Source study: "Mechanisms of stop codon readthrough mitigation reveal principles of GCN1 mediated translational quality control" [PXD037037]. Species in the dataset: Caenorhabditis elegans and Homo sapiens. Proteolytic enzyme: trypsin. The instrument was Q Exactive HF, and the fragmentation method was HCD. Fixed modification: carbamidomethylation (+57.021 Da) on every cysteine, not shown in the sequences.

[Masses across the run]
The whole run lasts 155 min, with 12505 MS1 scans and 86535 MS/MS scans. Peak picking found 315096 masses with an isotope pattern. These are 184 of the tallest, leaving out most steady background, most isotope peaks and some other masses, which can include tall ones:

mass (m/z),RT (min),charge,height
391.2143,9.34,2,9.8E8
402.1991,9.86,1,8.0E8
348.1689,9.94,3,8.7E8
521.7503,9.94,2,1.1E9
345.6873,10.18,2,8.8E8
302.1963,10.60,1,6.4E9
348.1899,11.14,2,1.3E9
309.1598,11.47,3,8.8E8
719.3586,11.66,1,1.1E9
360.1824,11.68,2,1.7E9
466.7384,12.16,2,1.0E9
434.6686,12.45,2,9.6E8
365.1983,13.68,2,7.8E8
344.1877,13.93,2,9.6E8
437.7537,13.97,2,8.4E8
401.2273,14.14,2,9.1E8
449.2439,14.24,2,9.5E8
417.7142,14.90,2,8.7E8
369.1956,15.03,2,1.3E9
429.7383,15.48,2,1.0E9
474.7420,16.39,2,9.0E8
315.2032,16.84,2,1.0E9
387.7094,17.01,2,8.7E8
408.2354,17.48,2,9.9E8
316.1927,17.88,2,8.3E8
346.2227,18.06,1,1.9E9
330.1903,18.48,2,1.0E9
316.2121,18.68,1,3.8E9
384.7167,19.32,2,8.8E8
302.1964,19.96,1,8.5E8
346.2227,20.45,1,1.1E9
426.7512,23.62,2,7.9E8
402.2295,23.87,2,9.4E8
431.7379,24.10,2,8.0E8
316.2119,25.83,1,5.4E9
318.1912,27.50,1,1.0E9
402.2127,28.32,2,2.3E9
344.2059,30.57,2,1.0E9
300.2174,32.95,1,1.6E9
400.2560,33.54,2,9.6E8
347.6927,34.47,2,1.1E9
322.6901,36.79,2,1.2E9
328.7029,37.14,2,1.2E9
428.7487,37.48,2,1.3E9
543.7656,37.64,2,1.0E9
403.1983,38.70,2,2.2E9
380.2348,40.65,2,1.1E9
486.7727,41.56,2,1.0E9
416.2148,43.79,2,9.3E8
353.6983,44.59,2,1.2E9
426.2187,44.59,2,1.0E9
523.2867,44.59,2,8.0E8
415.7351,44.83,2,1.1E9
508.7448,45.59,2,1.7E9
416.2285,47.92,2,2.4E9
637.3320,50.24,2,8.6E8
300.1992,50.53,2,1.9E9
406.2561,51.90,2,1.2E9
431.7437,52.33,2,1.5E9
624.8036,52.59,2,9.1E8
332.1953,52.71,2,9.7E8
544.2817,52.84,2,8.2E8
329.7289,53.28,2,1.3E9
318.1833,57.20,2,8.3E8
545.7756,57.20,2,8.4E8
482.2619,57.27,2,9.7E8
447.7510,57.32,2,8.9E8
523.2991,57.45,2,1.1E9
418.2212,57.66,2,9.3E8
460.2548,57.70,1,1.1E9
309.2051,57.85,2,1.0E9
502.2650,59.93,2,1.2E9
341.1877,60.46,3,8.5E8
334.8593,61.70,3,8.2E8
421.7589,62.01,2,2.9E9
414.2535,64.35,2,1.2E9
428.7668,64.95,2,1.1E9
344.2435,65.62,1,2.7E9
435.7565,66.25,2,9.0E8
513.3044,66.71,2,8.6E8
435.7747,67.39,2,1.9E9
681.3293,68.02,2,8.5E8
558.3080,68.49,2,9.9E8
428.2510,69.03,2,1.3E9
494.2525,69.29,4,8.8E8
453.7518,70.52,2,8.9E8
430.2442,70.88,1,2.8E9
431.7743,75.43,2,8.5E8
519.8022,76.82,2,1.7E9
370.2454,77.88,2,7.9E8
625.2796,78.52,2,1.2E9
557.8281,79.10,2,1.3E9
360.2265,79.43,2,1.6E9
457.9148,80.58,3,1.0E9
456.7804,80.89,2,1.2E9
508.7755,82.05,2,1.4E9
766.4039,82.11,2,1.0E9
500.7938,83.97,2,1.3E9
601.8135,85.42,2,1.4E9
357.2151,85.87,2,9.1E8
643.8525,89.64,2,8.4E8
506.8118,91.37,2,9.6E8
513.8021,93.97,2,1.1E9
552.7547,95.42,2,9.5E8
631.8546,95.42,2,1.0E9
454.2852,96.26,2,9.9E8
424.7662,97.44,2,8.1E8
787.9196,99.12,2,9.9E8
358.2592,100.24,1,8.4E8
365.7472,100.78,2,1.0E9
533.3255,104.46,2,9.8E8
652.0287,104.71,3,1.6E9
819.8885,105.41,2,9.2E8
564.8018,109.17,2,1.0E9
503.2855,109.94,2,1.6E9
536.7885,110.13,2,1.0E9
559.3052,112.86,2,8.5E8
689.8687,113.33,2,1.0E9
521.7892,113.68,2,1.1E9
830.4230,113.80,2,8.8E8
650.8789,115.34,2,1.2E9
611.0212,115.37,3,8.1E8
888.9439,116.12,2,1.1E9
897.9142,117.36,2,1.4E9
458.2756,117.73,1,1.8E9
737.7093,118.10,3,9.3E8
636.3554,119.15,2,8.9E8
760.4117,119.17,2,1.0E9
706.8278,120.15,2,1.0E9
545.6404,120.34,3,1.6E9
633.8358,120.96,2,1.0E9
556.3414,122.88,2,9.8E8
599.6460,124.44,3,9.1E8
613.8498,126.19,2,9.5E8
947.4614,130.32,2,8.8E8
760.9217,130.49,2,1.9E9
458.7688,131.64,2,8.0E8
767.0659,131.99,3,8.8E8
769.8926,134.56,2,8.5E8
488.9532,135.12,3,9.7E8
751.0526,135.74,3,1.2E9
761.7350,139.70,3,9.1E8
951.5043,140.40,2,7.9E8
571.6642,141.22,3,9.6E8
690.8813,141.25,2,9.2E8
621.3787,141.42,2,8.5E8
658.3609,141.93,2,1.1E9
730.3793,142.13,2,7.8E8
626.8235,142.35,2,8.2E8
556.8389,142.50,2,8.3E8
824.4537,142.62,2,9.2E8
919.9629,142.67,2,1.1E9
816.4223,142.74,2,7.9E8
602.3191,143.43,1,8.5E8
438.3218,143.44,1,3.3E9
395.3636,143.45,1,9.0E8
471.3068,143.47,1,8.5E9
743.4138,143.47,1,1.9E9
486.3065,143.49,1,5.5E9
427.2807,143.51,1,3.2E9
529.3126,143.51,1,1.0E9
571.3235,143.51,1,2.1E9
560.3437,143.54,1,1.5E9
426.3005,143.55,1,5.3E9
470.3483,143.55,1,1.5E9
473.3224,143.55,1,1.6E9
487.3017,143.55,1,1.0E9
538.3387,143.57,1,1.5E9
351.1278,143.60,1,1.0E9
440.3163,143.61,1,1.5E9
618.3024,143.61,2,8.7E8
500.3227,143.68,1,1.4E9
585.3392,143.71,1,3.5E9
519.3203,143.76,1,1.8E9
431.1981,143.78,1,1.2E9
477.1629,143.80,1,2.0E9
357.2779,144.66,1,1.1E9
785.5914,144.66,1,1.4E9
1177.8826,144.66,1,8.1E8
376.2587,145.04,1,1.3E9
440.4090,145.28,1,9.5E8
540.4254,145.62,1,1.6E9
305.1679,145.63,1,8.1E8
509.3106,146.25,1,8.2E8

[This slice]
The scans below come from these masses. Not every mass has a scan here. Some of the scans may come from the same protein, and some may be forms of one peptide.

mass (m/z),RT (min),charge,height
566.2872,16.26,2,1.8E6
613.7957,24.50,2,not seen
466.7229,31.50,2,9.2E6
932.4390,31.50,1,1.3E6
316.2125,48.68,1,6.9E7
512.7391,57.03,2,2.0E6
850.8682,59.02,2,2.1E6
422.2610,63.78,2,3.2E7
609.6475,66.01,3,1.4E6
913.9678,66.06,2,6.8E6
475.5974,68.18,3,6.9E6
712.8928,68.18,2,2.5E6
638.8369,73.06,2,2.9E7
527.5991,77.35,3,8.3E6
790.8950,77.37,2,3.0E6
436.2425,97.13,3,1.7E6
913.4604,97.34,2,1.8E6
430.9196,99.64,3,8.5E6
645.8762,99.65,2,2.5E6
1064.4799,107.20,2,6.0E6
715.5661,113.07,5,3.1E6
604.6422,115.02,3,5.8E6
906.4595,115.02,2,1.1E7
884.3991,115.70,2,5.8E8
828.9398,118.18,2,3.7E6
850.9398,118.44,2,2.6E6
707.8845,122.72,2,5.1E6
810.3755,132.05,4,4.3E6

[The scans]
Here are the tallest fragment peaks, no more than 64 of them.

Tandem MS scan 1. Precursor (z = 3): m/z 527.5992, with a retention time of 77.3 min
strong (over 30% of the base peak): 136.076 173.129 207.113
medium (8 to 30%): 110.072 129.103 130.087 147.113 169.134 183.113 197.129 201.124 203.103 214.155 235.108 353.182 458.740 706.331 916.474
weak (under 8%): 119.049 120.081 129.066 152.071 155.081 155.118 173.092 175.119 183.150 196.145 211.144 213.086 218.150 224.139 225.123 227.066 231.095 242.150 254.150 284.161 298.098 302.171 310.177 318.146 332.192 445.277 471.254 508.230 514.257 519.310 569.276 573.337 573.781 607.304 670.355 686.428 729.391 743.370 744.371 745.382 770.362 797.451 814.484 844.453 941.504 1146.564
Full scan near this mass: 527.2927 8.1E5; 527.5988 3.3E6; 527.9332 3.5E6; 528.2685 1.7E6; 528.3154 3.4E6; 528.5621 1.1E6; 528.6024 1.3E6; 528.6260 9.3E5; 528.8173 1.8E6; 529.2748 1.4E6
Best hit: YATVTEPLHCVYK
ID confidence: 99%
Not ruled out: none in contention
Protein: Clc-like protein (nsy-4, Q9N419)
Ions assigned:
mz,ion
147.113,y1
310.177,y2
569.276,y4
706.331,y5
916.474,y7
458.740,y7^2
1146.564,y9
573.781,y9^2
235.108,b2
129.103,y1-H2O
130.087,y1-NH3
514.257,y8-H2O^2
318.146,b3-H2O
207.113,a2
155.081,internal AT-H2O
173.092,internal AT
173.129,internal TV-CO
183.113,internal TV-H2O
183.150,internal PL-CO
201.124,internal TV
203.103,internal TE-CO
211.144,internal PL
213.086,internal TE-H2O
231.095,internal TE
284.161,internal TVT-H2O
298.098,internal HC
302.171,internal TVT
607.304,internal PLHCV
770.362,internal PLHCVY
110.072,immonium H
136.076,immonium Y

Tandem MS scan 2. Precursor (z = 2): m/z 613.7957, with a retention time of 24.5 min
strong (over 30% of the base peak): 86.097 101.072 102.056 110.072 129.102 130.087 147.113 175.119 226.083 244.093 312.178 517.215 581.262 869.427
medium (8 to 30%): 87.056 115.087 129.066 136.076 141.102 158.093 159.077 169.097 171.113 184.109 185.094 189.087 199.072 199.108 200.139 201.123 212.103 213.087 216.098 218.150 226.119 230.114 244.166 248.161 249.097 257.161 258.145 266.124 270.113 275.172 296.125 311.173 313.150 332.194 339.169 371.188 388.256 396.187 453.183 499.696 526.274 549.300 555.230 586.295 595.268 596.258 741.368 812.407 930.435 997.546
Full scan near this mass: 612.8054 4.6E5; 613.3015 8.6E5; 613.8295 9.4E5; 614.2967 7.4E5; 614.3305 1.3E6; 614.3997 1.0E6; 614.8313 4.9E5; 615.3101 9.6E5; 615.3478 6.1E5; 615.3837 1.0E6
Best hit: ENLGASQVDHR via the M+1 peak
ID confidence: 90%
Not ruled out: none in contention
Protein: Kinesin motor domain-containing protein (CELE_T28C6.7, X5M5W2)
Ions assigned:
mz,ion
175.119,y1
312.178,y2
526.274,y4
741.368,y6
371.188,y6^2
812.407,y7
869.427,y8
244.093,b2
158.093,y1-NH3
226.083,b2-H2O
339.169,b3-H2O
396.187,b4-H2O
102.056,a1
216.098,a2
129.066,internal GA
159.077,internal AS
171.113,internal LG
86.097,immonium L/I
87.056,immonium N
101.072,immonium Q
110.072,immonium H

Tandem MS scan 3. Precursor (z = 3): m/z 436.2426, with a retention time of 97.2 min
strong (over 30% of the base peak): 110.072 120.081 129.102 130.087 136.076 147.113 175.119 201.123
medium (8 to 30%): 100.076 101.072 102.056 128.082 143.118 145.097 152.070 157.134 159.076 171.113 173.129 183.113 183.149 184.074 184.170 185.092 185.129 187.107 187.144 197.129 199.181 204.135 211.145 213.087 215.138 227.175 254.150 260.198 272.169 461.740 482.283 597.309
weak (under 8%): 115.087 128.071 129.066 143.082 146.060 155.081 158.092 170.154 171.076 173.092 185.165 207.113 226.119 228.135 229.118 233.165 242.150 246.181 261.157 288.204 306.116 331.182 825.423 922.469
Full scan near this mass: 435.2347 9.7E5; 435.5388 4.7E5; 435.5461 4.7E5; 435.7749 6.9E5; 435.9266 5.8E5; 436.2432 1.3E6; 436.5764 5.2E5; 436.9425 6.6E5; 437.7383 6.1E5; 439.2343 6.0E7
Best hit: LSALPDIDGIHR
ID confidence: 90%
Not ruled out: none in contention
Protein: Kinesin motor domain-containing protein (CELE_T28C6.7, X5M5W2)
Ions assigned:
mz,ion
175.119,y1
482.283,y4
597.309,y5
922.469,y8
461.740,y8^2
201.123,b2
158.092,y1-NH3
183.113,b2-H2O
254.150,b3-H2O
173.129,a2
110.072,immonium H

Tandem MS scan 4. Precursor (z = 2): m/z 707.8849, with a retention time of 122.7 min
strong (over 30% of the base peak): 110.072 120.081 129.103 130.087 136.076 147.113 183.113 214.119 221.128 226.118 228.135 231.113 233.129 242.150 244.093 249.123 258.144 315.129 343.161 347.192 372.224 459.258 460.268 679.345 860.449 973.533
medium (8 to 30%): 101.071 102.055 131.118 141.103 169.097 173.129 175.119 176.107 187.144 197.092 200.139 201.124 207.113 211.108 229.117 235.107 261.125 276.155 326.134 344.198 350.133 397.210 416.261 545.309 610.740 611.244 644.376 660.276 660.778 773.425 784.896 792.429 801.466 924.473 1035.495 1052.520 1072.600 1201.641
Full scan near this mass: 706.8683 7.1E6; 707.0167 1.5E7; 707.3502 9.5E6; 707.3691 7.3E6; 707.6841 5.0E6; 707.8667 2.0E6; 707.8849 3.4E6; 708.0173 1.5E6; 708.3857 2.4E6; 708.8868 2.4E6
Best hit: VNEVLSEVEQLR
ID confidence: 99%
Not ruled out: none in contention
Protein: Kinesin motor domain-containing protein (CELE_T28C6.7, X5M5W2)
Ions assigned:
mz,ion
175.119,y1
416.261,y3
545.309,y4
644.376,y5
773.425,y6
860.449,y7
973.533,y8
1072.600,y9
1201.641,y10
214.119,b2
343.161,b3
197.092,b2-NH3
326.134,b3-NH3
101.071,immonium Q
102.055,immonium E
Probably mixed in: FTIQMIGYSPQK, 2+, precursor 706.87. Ions: y1 147.113, b2 249.123, y3 372.224, y4 459.258, y6 679.345, y7 792.429

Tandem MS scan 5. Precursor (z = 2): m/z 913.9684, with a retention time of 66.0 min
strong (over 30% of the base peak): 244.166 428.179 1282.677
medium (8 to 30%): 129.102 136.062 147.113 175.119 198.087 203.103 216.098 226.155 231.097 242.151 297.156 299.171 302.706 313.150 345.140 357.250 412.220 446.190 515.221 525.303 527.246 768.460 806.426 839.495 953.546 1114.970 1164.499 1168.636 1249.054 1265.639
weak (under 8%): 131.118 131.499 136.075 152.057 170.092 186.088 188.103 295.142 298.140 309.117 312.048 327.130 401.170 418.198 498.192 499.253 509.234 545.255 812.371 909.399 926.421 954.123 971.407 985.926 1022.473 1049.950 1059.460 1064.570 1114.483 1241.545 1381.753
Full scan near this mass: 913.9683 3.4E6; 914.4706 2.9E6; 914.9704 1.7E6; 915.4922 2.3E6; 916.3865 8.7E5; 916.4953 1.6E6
Best hit: TENTVNSQNAPSQVIPK
ID confidence: 99%
Not ruled out: none in contention
Protein: NADH dehydrogenase [ubiquinone] 1 alpha subcomplex subunit 1 (B0205.13, Q336L1)
Ions assigned:
mz,ion
147.113,y1
244.166,y2
357.250,y3
768.460,y7
839.495,y8
953.546,y9
1168.636,y11
1282.677,y12
1381.753,y13
231.097,b2
345.140,b3
446.190,b4
545.255,b5
1059.460,b10
129.102,y1-H2O
226.155,y2-H2O
1064.570,y10-NH3
1265.639,y12-NH3
327.130,b3-H2O
428.179,b4-H2O
527.246,b5-H2O
971.407,b9-NH3
203.103,a2
186.088,internal NA
188.103,internal NT-CO
198.087,internal NT-H2O
216.098,internal NT
295.142,internal PSQ-H2O
313.150,internal PSQ
412.220,internal PSQV
525.303,internal PSQVI

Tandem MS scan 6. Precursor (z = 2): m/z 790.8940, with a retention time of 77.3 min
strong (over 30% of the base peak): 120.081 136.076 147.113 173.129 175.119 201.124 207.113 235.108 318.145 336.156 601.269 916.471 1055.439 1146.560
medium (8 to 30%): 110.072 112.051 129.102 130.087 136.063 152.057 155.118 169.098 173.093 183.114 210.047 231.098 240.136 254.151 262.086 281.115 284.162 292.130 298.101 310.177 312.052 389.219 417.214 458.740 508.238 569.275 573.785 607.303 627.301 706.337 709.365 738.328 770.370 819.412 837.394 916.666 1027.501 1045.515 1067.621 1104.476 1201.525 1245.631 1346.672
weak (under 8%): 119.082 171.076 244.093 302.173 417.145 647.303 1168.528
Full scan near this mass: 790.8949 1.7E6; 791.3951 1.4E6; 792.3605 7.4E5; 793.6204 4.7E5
The same neutral mass as scan 1, in a different charge state and at about the same time. The peaks in common include scan 1's y1, y2, y4, y5, y7, y7^2, y9 and y9^2.
Best hit: YATVTEPLHCVYK
ID confidence: 99%
Not ruled out: none in contention
Protein: Clc-like protein (nsy-4, Q9N419)
Ions assigned:
mz,ion
147.113,y1
310.177,y2
569.275,y4
706.337,y5
819.412,y6
916.471,y7
458.740,y7^2
1045.515,y8
1146.560,y9
573.785,y9^2
1245.631,y10
1346.672,y11
709.365,y12^2
235.108,b2
336.156,b3
129.102,y1-H2O
130.087,y1-NH3
1027.501,y8-H2O
318.145,b3-H2O
417.214,b4-H2O
647.303,b6-H2O
627.301,b11-H2O^2
207.113,a2
173.093,internal AT
173.129,internal TV-CO
183.114,internal TV-H2O
201.124,internal TV
231.098,internal TE
284.162,internal TVT-H2O
302.173,internal TVT
607.303,internal PLHCV
770.370,internal PLHCVY
110.072,immonium H
136.076,immonium Y

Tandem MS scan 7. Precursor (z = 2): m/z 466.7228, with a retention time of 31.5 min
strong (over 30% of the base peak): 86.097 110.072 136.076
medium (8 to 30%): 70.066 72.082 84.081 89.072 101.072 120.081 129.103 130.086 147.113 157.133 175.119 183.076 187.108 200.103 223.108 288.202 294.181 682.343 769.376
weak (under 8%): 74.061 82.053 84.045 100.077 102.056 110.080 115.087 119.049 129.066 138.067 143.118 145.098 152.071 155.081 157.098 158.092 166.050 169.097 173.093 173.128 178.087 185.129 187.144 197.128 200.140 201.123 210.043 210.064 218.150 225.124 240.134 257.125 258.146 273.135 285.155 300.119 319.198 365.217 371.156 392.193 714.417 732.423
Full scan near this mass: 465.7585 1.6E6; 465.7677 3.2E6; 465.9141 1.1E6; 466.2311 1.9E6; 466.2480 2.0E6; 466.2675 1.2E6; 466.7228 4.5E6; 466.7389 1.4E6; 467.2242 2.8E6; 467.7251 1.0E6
Best hit: YSSETAFK
ID confidence: 98%
Not ruled out: none in contention
Protein: Tetraspanin (tsp-8, Q19983)
Ions assigned:
mz,ion
147.113,y1
294.181,y2
365.217,y3
682.343,y6
769.376,y7
129.103,y1-H2O
130.086,y1-NH3
225.124,y4-NH3^2
223.108,a2
74.061,immonium T
84.045,immonium E-H2O
84.081,immonium K-NH3
102.056,immonium E
120.081,immonium F
136.076,immonium Y

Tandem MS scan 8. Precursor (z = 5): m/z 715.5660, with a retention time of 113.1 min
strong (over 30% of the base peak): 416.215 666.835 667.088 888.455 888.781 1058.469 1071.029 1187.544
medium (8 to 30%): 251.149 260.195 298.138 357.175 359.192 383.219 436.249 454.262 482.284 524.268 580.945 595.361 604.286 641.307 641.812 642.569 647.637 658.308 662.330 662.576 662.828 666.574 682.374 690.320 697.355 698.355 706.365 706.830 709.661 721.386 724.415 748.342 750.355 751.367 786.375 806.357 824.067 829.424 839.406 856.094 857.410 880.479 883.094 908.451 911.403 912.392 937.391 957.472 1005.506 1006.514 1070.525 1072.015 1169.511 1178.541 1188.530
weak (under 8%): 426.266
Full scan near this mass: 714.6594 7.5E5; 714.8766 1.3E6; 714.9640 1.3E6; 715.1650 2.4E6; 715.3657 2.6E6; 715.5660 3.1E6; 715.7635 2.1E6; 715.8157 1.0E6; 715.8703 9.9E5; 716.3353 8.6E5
Best hit: GPSLVVEPEPPLSEPEHVEREPQNAEEIVAHR via the M+3 peak
ID confidence: 90%
Not ruled out: none in contention
Protein: Membralin (CELE_Y59C2A.2, A0A7R9XMY7)
Ions assigned:
mz,ion
383.219,y3
482.284,y4
595.361,y5
724.415,y6
839.406,y14^2
957.472,y16^2
1070.525,y18^2
1178.541,y20^2
856.094,y22^3
888.455,y23^3
454.262,b5
682.374,b7
908.451,b9
1005.506,b10
883.094,b24^3
436.249,b5-H2O
426.266,a5
880.479,a9
524.268,internal PPLSE
888.781,y23^3 iso1
1006.514,b10 iso1
1071.029,y18^2 iso1

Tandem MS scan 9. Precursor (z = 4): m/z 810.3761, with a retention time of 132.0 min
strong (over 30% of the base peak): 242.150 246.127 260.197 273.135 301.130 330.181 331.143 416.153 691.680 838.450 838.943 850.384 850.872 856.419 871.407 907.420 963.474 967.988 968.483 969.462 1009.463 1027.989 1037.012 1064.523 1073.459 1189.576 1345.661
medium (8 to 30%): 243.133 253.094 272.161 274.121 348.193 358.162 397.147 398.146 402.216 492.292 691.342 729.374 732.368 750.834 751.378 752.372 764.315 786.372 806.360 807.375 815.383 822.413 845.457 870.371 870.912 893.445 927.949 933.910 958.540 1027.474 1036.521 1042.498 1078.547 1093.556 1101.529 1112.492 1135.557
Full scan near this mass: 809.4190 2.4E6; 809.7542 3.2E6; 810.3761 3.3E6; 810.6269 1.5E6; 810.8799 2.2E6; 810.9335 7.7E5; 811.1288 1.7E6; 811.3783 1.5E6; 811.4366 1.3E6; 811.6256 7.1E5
Best hit: HYDPVEELEYHDPLEAEAHAAYFEHVK
ID confidence: 90%
Not ruled out: none in contention
Protein: Membralin (CELE_Y59C2A.2, A0A7R9XMY7)
Ions assigned:
mz,ion
330.181,y5^2
822.413,y6
893.445,y7
1101.529,y9
856.419,y15^2
301.130,b2
416.153,b3
870.371,b7
1112.492,b9
764.315,b12^2
933.910,b15^2
806.360,b21^3
398.146,b3-H2O
273.135,a2
Probably mixed in: CLGVFNLSSYTTEK, 2+, precursor 809.89. Ions: b2 274.121, b3 331.143, y9 1042.498, y10 1189.576, y12 1345.661

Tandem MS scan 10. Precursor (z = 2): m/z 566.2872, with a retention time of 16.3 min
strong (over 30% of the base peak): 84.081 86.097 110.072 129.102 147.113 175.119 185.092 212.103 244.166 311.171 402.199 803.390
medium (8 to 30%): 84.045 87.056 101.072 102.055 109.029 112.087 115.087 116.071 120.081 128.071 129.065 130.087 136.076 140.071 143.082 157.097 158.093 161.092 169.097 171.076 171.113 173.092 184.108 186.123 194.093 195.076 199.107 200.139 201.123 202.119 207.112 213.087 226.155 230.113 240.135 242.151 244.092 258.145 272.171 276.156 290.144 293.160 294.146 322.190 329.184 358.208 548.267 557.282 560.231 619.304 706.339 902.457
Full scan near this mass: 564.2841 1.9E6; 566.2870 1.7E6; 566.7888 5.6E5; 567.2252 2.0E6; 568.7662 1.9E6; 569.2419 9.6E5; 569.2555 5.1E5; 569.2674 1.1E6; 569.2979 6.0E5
Best hit: QTVPSSSSNPK
ID confidence: 99%
Not ruled out: none in contention
Protein: RRM domain-containing protein (rbm-25, H2L2D0)
Ions assigned:
mz,ion
147.113,y1
244.166,y2
358.208,y3
619.304,y6
706.339,y7
803.390,y8
402.199,y8^2
902.457,y9
230.113,b2
329.184,b3
129.102,y1-H2O
130.087,y1-NH3
226.155,y2-H2O
212.103,b2-H2O
213.087,b2-NH3
311.171,b3-H2O
101.072,a1
202.119,a2
557.282,parent-H2O^2
157.097,internal PS-CO
185.092,internal PS
201.123,internal TV
560.231,internal PSSSSN
84.045,immonium Q-NH3
84.081,immonium K-NH3
87.056,immonium N

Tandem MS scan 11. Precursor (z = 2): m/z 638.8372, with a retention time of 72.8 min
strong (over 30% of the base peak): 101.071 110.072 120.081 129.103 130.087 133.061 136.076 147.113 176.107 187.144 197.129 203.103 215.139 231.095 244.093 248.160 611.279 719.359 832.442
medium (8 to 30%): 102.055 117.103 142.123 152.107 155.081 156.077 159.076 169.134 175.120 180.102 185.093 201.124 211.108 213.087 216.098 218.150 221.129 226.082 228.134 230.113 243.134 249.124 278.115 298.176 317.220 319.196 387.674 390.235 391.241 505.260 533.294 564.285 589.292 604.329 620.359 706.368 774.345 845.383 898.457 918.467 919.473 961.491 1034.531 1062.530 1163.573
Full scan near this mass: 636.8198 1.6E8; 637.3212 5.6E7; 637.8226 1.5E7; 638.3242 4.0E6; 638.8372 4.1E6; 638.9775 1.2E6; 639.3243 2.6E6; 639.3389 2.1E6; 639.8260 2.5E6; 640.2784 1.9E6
Best hit: LTTELDASEVAK
ID confidence: 99%
Not ruled out: none in contention
Protein: Kinesin motor domain-containing protein (CELE_T28C6.7, X5M5W2)
Ions assigned:
mz,ion
147.113,y1
218.150,y2
317.220,y3
533.294,y5
604.329,y6
719.359,y7
832.442,y8
961.491,y9
1062.530,y10
1163.573,y11
215.139,b2
129.103,y1-H2O
130.087,y1-NH3
201.124,y2-NH3
197.129,b2-H2O
298.176,b3-H2O
187.144,a2
102.055,immonium E

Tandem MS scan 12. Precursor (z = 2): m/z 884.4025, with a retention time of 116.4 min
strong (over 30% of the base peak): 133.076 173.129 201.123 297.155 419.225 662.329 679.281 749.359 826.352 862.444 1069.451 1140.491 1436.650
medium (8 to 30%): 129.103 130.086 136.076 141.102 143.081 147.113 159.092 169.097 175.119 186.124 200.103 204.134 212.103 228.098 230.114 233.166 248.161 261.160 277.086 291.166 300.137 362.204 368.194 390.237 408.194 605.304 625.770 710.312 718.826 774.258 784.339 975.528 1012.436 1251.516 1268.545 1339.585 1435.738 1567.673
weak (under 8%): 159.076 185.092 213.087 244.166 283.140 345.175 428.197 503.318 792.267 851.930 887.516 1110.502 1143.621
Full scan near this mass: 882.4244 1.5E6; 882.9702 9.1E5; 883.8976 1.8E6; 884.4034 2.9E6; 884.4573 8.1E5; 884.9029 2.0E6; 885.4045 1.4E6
Best hit: TVMPAQAGWFGCQ[+0.9840]SAR
ID confidence: 90%
Not ruled out: none in contention
Protein: Secreted protein (nspg-10, Q19591)
Ions assigned:
mz,ion
175.119,y1
679.281,y6
826.352,y7
1012.436,y8
1069.451,y9
1140.491,y10
1268.545,y11
1339.585,y12
1436.650,y13
718.826,y13^2
1567.673,y14
784.339,y14^2
201.123,b2
1251.516,y11-NH3
625.770,y11-H2O^2
710.312,y13-NH3^2
173.129,a2
141.102,internal PA-CO
159.076,internal SA
169.097,internal PA
200.103,internal AQ
297.155,internal PAQ
300.137,internal MPA
368.194,internal PAQA
428.197,internal MPAQ
159.092,immonium W

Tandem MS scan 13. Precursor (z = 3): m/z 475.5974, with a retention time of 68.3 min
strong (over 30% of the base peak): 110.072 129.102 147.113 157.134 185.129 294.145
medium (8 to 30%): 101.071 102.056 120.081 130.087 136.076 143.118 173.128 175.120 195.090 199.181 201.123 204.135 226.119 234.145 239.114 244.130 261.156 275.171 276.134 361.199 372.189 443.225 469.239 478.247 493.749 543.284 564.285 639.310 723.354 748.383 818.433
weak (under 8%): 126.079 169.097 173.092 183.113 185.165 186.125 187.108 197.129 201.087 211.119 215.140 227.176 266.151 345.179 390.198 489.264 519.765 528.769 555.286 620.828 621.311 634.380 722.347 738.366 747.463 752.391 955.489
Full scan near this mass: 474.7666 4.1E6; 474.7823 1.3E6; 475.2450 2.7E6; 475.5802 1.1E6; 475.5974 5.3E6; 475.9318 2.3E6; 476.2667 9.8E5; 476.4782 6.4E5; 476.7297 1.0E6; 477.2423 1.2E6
Best hit: ALIATHTDLVENK
ID confidence: 99%
Not ruled out: none in contention
Protein: Thioredoxin domain-containing protein (txdc-15, Q18810)
Ions assigned:
mz,ion
147.113,y1
261.156,y2
390.198,y3
489.264,y4
818.433,y7
955.489,y8
478.247,y8^2
528.769,y9^2
564.285,y10^2
620.828,y11^2
185.129,b2
129.102,y1-H2O
130.087,y1-NH3
244.130,y2-NH3
372.189,y3-H2O
469.239,y8-H2O^2
519.765,y9-H2O^2
555.286,y10-H2O^2
157.134,a2
102.056,immonium E
110.072,immonium H

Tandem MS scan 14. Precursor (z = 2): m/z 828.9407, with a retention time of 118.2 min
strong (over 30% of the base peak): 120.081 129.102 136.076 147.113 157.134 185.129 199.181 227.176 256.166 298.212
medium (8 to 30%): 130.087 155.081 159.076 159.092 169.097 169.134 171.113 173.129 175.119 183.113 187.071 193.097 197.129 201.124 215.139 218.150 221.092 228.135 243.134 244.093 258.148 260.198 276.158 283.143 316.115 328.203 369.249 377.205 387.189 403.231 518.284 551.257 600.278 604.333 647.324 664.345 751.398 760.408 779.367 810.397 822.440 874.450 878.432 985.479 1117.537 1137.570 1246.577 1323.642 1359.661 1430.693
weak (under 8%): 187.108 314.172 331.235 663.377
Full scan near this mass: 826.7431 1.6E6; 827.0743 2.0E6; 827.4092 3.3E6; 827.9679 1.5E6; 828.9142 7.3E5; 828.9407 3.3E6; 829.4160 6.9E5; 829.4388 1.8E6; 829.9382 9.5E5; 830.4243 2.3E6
Best hit: ILALEDQNLELEEK
ID confidence: 99%
Not ruled out: none in contention
Protein: Kinesin motor domain-containing protein (CELE_T28C6.7, X5M5W2)
Ions assigned:
mz,ion
147.113,y1
276.158,y2
518.284,y4
647.324,y5
760.408,y6
874.450,y7
1117.537,y9
1246.577,y10
1359.661,y11
1430.693,y12
227.176,b2
298.212,b3
129.102,y1-H2O
130.087,y1-NH3
258.148,y2-H2O
387.189,y3-H2O
985.479,y8-NH3
199.181,a2
157.134,internal LA-CO
185.129,internal LA
215.139,internal LE-CO
228.135,internal NL
243.134,internal LE
244.093,internal DQ
314.172,internal ALE

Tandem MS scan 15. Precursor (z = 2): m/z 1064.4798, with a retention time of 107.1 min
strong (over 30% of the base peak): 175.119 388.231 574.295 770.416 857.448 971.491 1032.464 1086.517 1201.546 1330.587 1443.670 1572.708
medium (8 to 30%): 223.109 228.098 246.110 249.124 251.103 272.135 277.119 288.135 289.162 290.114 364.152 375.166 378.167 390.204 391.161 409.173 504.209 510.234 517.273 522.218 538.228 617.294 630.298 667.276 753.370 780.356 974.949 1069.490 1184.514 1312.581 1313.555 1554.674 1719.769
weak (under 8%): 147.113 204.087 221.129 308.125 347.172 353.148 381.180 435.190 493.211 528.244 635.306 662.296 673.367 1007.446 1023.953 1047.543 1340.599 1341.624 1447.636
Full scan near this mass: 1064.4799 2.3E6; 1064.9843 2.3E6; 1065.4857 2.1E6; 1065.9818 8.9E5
Best hit: YSGTFELEDDNSPVGEVNR
ID confidence: 99%
Not ruled out: none in contention
Protein: Clc-like protein (nsy-4, Q9N419)
Ions assigned:
mz,ion
175.119,y1
289.162,y2
388.231,y3
517.273,y4
574.295,y5
673.367,y6
770.416,y7
857.448,y8
971.491,y9
1086.517,y10
1201.546,y11
1330.587,y12
1443.670,y13
1572.708,y14
1719.769,y15
251.103,b2
308.125,b3
409.173,b4
272.135,y2-NH3
1069.490,y10-NH3
1184.514,y11-NH3
1312.581,y12-H2O
1313.555,y12-NH3
290.114,b3-H2O
391.161,b4-H2O
538.228,b5-H2O
667.276,b6-H2O
780.356,b7-H2O
223.109,a2
381.180,a4
221.129,internal TF-CO
228.098,internal SGT-H2O
246.110,internal SGT
249.124,internal TF
277.119,internal FE
378.167,internal TFE
390.204,internal FEL
435.190,internal GTFE

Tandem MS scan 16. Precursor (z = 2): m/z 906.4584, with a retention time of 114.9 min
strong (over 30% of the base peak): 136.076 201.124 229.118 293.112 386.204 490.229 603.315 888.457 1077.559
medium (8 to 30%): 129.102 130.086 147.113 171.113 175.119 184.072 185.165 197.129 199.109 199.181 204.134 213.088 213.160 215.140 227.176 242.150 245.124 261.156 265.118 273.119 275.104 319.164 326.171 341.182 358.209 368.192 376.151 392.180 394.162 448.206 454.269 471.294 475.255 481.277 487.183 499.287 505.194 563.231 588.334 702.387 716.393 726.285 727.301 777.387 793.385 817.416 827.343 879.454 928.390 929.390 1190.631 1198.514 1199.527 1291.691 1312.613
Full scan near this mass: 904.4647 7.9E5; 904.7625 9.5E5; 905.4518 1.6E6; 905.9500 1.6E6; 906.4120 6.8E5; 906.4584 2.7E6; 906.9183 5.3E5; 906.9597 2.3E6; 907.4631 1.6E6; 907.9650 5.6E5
Best hit: VEYETLPTYQIVDNK
ID confidence: 99%
Not ruled out: none in contention
Protein: Secreted protein (nspg-10, Q19591)
Ions assigned:
mz,ion
147.113,y1
261.156,y2
475.255,y4
588.334,y5
716.393,y6
879.454,y7
1077.559,y9
1190.631,y10
1291.691,y11
229.118,b2
392.180,b3
129.102,y1-H2O
130.086,y1-NH3
201.124,a2
376.151,internal YET-H2O
394.162,internal YET
490.229,internal PTYQ
603.315,internal PTYQI
136.076,immonium Y

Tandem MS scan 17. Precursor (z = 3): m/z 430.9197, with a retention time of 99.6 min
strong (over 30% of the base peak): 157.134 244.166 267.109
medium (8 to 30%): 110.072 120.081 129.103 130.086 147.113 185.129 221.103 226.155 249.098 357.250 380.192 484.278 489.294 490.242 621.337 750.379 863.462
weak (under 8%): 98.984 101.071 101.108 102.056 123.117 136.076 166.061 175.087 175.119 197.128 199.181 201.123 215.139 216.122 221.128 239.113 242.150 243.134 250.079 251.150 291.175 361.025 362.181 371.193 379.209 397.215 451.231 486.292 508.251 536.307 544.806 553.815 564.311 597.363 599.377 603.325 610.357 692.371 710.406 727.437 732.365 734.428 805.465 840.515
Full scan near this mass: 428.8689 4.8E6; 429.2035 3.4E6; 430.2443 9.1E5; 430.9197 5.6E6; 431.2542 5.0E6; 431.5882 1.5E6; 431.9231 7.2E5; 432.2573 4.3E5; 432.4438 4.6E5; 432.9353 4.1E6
Best hit: AIEHLQIEIPK
ID confidence: 99%
Not ruled out: none in contention
Protein: Lipase_GDSL domain-containing protein (CELE_F36A2.9, Q8I4J6)
Ions assigned:
mz,ion
147.113,y1
244.166,y2
357.250,y3
486.292,y4
599.377,y5
727.437,y6
840.515,y7
489.294,y8^2
553.815,y9^2
610.357,y10^2
185.129,b2
451.231,b4
564.311,b5
692.371,b6
805.465,b7
129.103,y1-H2O
130.086,y1-NH3
226.155,y2-H2O
710.406,y6-NH3
544.806,y9-H2O^2
157.134,a2
215.139,internal IE-CO
239.113,internal EH-CO
242.150,internal LQ
243.134,internal IE
249.098,internal EH-H2O
251.150,internal HL
267.109,internal EH
362.181,internal IEH-H2O
371.193,internal QIE
379.209,internal HLQ
380.192,internal IEH
484.278,internal LQIE
508.251,internal EHLQ
101.071,immonium Q
101.108,immonium K
102.056,immonium E
110.072,immonium H

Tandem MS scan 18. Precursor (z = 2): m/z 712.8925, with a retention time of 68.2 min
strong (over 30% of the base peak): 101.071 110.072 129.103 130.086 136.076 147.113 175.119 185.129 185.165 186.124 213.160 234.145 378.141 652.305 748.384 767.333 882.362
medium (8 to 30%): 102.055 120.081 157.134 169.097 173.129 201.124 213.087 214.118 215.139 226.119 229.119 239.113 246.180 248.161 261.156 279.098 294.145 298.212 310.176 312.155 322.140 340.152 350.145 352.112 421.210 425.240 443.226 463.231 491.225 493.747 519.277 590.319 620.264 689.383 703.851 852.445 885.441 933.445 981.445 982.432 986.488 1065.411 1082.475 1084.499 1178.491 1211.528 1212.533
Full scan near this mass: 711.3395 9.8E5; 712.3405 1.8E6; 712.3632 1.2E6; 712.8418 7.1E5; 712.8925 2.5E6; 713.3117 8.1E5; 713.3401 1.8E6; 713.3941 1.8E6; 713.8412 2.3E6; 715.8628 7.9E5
The same neutral mass as scan 13, in a different charge state and at about the same time. The peaks in common include that scan's b2, y1 and y2.
Best hit: ALIATHTDLVENK
ID confidence: 90%
Not ruled out: none in contention
Protein: Thioredoxin domain-containing protein (txdc-15, Q18810)
Ions assigned:
mz,ion
147.113,y1
261.156,y2
185.129,b2
298.212,b3
129.103,y1-H2O
130.086,y1-NH3
157.134,a2
102.055,immonium E
110.072,immonium H

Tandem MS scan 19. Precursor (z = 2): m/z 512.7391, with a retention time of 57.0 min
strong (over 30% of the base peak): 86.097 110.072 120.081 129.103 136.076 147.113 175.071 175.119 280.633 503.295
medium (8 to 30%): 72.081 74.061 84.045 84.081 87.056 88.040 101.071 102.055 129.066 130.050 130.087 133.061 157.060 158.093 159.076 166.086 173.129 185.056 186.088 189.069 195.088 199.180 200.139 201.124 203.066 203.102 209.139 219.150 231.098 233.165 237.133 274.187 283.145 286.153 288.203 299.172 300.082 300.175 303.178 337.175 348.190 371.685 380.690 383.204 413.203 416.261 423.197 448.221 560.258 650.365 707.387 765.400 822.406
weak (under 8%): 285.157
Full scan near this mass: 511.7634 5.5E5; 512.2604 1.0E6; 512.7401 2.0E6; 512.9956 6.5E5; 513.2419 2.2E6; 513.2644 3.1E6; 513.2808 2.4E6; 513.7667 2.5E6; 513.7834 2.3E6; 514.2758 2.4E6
Best hit: DSDGFSIQR
ID confidence: 99%
Not ruled out: none in contention
Protein: Clc-like protein (nsy-4, Q9N419)
Ions assigned:
mz,ion
175.119,y1
303.178,y2
416.261,y3
503.295,y4
650.365,y5
707.387,y6
822.406,y7
203.066,b2
158.093,y1-NH3
286.153,y2-NH3
185.056,b2-H2O
300.082,b3-H2O
88.040,a1
175.071,a2
348.190,internal FSI
84.045,immonium Q-NH3
86.097,immonium L/I
101.071,immonium Q
120.081,immonium F

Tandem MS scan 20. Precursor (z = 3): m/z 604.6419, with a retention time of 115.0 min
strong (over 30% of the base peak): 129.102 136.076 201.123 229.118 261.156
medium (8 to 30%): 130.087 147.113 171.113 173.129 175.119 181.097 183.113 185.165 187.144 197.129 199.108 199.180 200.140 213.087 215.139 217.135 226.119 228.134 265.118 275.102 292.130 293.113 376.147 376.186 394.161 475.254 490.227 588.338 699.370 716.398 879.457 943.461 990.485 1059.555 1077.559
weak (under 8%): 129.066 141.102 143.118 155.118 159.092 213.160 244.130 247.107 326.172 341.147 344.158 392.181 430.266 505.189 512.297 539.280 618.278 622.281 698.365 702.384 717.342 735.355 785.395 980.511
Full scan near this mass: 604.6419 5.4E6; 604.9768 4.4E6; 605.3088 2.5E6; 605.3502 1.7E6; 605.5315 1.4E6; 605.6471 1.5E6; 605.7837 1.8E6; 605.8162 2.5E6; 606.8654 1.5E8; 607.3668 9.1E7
Same neutral mass as scan 16, in a different charge state and at about the same time. The peaks in common include scan 16's b3, y1, y2, y4, y5, y6, y7 and y9.
Best hit: VEYETLPTYQIVDNK
ID confidence: 99%
Not ruled out: none in contention
Protein: Secreted protein (nspg-10, Q19591)
Ions assigned:
mz,ion
147.113,y1
261.156,y2
376.186,y3
475.254,y4
588.338,y5
716.398,y6
879.457,y7
980.511,y8
1077.559,y9
539.280,y9^2
229.118,b2
392.181,b3
622.281,b5
735.355,b6
129.102,y1-H2O
130.087,y1-NH3
244.130,y2-NH3
699.370,y6-NH3
1059.555,y9-H2O
717.342,b6-H2O
201.123,a2
171.113,internal PT-CO
181.097,internal PT-H2O
185.165,internal IV-CO
187.144,internal TL-CO
197.129,internal TL-H2O
199.108,internal PT
213.160,internal IV
215.139,internal TL
247.107,internal TY-H2O
265.118,internal TY
275.102,internal EY-H2O
292.130,internal YQ
293.113,internal EY
394.161,internal YET
490.227,internal PTYQ
702.384,internal PTYQIV
136.076,immonium Y

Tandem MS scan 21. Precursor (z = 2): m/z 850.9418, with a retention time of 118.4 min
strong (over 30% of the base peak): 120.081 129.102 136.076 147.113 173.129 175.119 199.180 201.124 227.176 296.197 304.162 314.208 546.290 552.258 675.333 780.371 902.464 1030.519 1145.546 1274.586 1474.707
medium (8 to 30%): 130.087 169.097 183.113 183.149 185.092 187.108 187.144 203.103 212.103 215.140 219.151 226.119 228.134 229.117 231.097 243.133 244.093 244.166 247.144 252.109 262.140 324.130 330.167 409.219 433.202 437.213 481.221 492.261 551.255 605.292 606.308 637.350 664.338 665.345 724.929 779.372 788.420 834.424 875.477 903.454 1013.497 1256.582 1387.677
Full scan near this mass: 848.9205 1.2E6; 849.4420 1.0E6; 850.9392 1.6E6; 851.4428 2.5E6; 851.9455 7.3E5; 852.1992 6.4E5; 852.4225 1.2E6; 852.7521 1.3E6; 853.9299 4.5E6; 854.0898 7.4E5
Best hit: ILSLEDQNLELEER
ID confidence: 99%
Not ruled out: none in contention
Protein: Kinesin motor domain-containing protein (CELE_T28C6.7, X5M5W2)
Ions assigned:
mz,ion
175.119,y1
304.162,y2
433.202,y3
546.290,y4
675.333,y5
788.420,y6
902.464,y7
1030.519,y8
1145.546,y9
1274.586,y10
1387.677,y11
1474.707,y12
227.176,b2
314.208,b3
1013.497,y8-NH3
1256.582,y10-H2O
296.197,b3-H2O
199.180,a2
173.129,internal LS-CO
183.113,internal LS-H2O
201.124,internal LS
215.140,internal LE-CO
228.134,internal NL
243.133,internal LE
244.093,internal DQ
330.167,internal SLE

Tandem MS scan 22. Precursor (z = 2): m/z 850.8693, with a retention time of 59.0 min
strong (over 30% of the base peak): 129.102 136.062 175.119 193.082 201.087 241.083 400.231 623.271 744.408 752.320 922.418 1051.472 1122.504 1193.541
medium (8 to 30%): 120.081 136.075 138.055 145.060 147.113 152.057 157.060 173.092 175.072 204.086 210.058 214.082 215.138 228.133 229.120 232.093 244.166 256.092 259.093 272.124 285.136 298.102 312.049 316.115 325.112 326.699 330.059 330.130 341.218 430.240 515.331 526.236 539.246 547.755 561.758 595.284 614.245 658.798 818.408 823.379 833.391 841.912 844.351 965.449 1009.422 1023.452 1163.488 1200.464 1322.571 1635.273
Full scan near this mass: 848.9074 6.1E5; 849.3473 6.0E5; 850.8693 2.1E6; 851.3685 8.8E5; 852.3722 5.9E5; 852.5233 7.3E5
Best hit: IDEAGHEVAEAAEEGSS
ID confidence: 99%
Not ruled out: none in contention
Protein: Dauer Up-Regulated (dur-1, H9G2U4)
Ions assigned:
mz,ion
193.082,y2
229.120,b2
623.271,b6
752.320,b7
922.418,b9
1051.472,b10
526.236,b10^2
1122.504,b11
561.758,b11^2
1193.541,b12
1322.571,b13
175.072,y2-H2O
232.093,y3-H2O
833.391,b8-H2O
595.284,a6
272.124,internal AEA
298.102,internal DEA-H2O
316.115,internal DEA
330.130,internal AEE

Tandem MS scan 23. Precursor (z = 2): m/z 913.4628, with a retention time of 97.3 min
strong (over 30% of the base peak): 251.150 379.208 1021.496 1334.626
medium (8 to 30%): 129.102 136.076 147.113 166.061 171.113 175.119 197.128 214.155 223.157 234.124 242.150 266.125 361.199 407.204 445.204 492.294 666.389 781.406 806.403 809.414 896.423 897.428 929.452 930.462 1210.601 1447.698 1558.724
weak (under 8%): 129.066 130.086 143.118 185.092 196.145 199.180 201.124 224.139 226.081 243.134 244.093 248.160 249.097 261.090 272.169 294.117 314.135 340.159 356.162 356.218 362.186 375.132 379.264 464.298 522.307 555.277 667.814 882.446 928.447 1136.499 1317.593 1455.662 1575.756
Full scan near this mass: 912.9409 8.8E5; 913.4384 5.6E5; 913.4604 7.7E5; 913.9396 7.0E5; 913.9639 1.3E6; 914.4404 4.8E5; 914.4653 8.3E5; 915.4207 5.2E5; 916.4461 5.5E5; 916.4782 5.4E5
Best hit: IHQLPTDPDASEISFR
ID confidence: 90%
Not ruled out: none in contention
Protein: NADH dehydrogenase [ubiquinone] 1 alpha subcomplex subunit 1 (B0205.13, Q336L1)
Ions assigned:
mz,ion
175.119,y1
522.307,y4
809.414,y7
1021.496,y9
1334.626,y12
667.814,y12^2
1447.698,y13
1575.756,y14
251.150,b2
379.208,b3
492.294,b4
1317.593,y12-NH3
1558.724,y14-NH3
361.199,b3-H2O
362.186,b3-NH3
223.157,a2
464.298,a4
201.124,internal IS
214.155,internal QL-CO
242.150,internal QL
243.134,internal EI
266.125,internal HQ
314.135,internal PTD

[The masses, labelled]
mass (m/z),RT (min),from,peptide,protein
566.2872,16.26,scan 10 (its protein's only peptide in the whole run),QTVPSSSSNPK,rbm-25 (rests on one peptide)
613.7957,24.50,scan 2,ENLGASQVDHR via the M+1 peak,Kinesin motor domain-containing protein (X5M5W2)
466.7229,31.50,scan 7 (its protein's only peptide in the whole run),YSSETAFK,tsp-8 (rests on one peptide)
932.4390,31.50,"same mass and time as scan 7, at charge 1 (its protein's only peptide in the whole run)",YSSETAFK,tsp-8 (rests on one peptide)
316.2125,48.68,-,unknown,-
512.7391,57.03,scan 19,DSDGFSIQR,nsy-4
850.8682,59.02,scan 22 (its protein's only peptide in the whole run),IDEAGHEVAEAAEEGSS,dur-1 (rests on one peptide)
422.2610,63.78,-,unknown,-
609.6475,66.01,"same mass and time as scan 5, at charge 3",TENTVNSQNAPSQVIPK,NADH dehydrogenase [ubiquinone] 1 alpha subcomplex subunit 1 (Q336L1)
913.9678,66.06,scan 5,TENTVNSQNAPSQVIPK,NADH dehydrogenase [ubiquinone] 1 alpha subcomplex subunit 1 (Q336L1)
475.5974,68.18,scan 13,ALIATHTDLVENK,txdc-15
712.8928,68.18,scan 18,ALIATHTDLVENK,txdc-15
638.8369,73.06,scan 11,LTTELDASEVAK,Kinesin motor domain-containing protein (X5M5W2)
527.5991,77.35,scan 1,YATVTEPLHCVYK,nsy-4
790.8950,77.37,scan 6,YATVTEPLHCVYK,nsy-4
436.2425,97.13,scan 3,LSALPDIDGIHR,Kinesin motor domain-containing protein (X5M5W2)
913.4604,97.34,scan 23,IHQLPTDPDASEISFR,NADH dehydrogenase [ubiquinone] 1 alpha subcomplex subunit 1 (Q336L1)
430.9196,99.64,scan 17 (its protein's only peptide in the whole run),AIEHLQIEIPK,Lipase_GDSL domain-containing protein (Q8I4J6) (rests on one peptide)
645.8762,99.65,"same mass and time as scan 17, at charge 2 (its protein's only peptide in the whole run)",AIEHLQIEIPK,Lipase_GDSL domain-containing protein (Q8I4J6) (rests on one peptide)
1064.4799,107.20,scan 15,YSGTFELEDDNSPVGEVNR,nsy-4
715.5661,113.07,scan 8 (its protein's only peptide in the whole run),GPSLVVEPEPPLSEPEHVEREPQNAEEIVAHR via the M+3 peak,Membralin (A0A7R9XMY7) (rests on one peptide)
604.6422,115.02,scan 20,VEYETLPTYQIVDNK,nspg-10
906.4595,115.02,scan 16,VEYETLPTYQIVDNK,nspg-10
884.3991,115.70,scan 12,TVMPAQAGWFGCQ[+0.9840]SAR,nspg-10
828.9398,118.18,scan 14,ILALEDQNLELEEK,Kinesin motor domain-containing protein (X5M5W2)
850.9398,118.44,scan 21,ILSLEDQNLELEER,Kinesin motor domain-containing protein (X5M5W2)
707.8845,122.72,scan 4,VNEVLSEVEQLR,Kinesin motor domain-containing protein (X5M5W2)
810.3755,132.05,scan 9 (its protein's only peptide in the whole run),HYDPVEELEYHDPLEAEAHAAYFEHVK,Membralin (A0A7R9XMY7) (rests on one peptide)

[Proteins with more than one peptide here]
- Scans 1, 6, 15 and 19: 3 peptides of Clc-like protein (nsy-4, Q9N419). These scans cover residues 70-82, 88-106 and 222-230 of its 303 residues.
- Scans 2, 3, 4, 11, 14 and 21: 6 peptides of Kinesin motor domain-containing protein (CELE_T28C6.7, X5M5W2). These scans cover residues 147-158, 319-330, 405-415, 565-576, 1531-1544 and 1712-1725 of its 2318 residues.
- Scans 5 and 23: 2 peptides of NADH dehydrogenase [ubiquinone] 1 alpha subcomplex subunit 1 (B0205.13, Q336L1). These scans cover residues 26-41 and 71-87 of its 99 residues.
- Scans 8 and 9: 2 peptides of Membralin (CELE_Y59C2A.2, A0A7R9XMY7). These scans cover residues 237-263 and 603-634 of its 647 residues.
- Scans 12, 16 and 20: 2 peptides of Secreted protein (nspg-10, Q19591). These scans cover residues 190-205 and 240-254 of its 266 residues.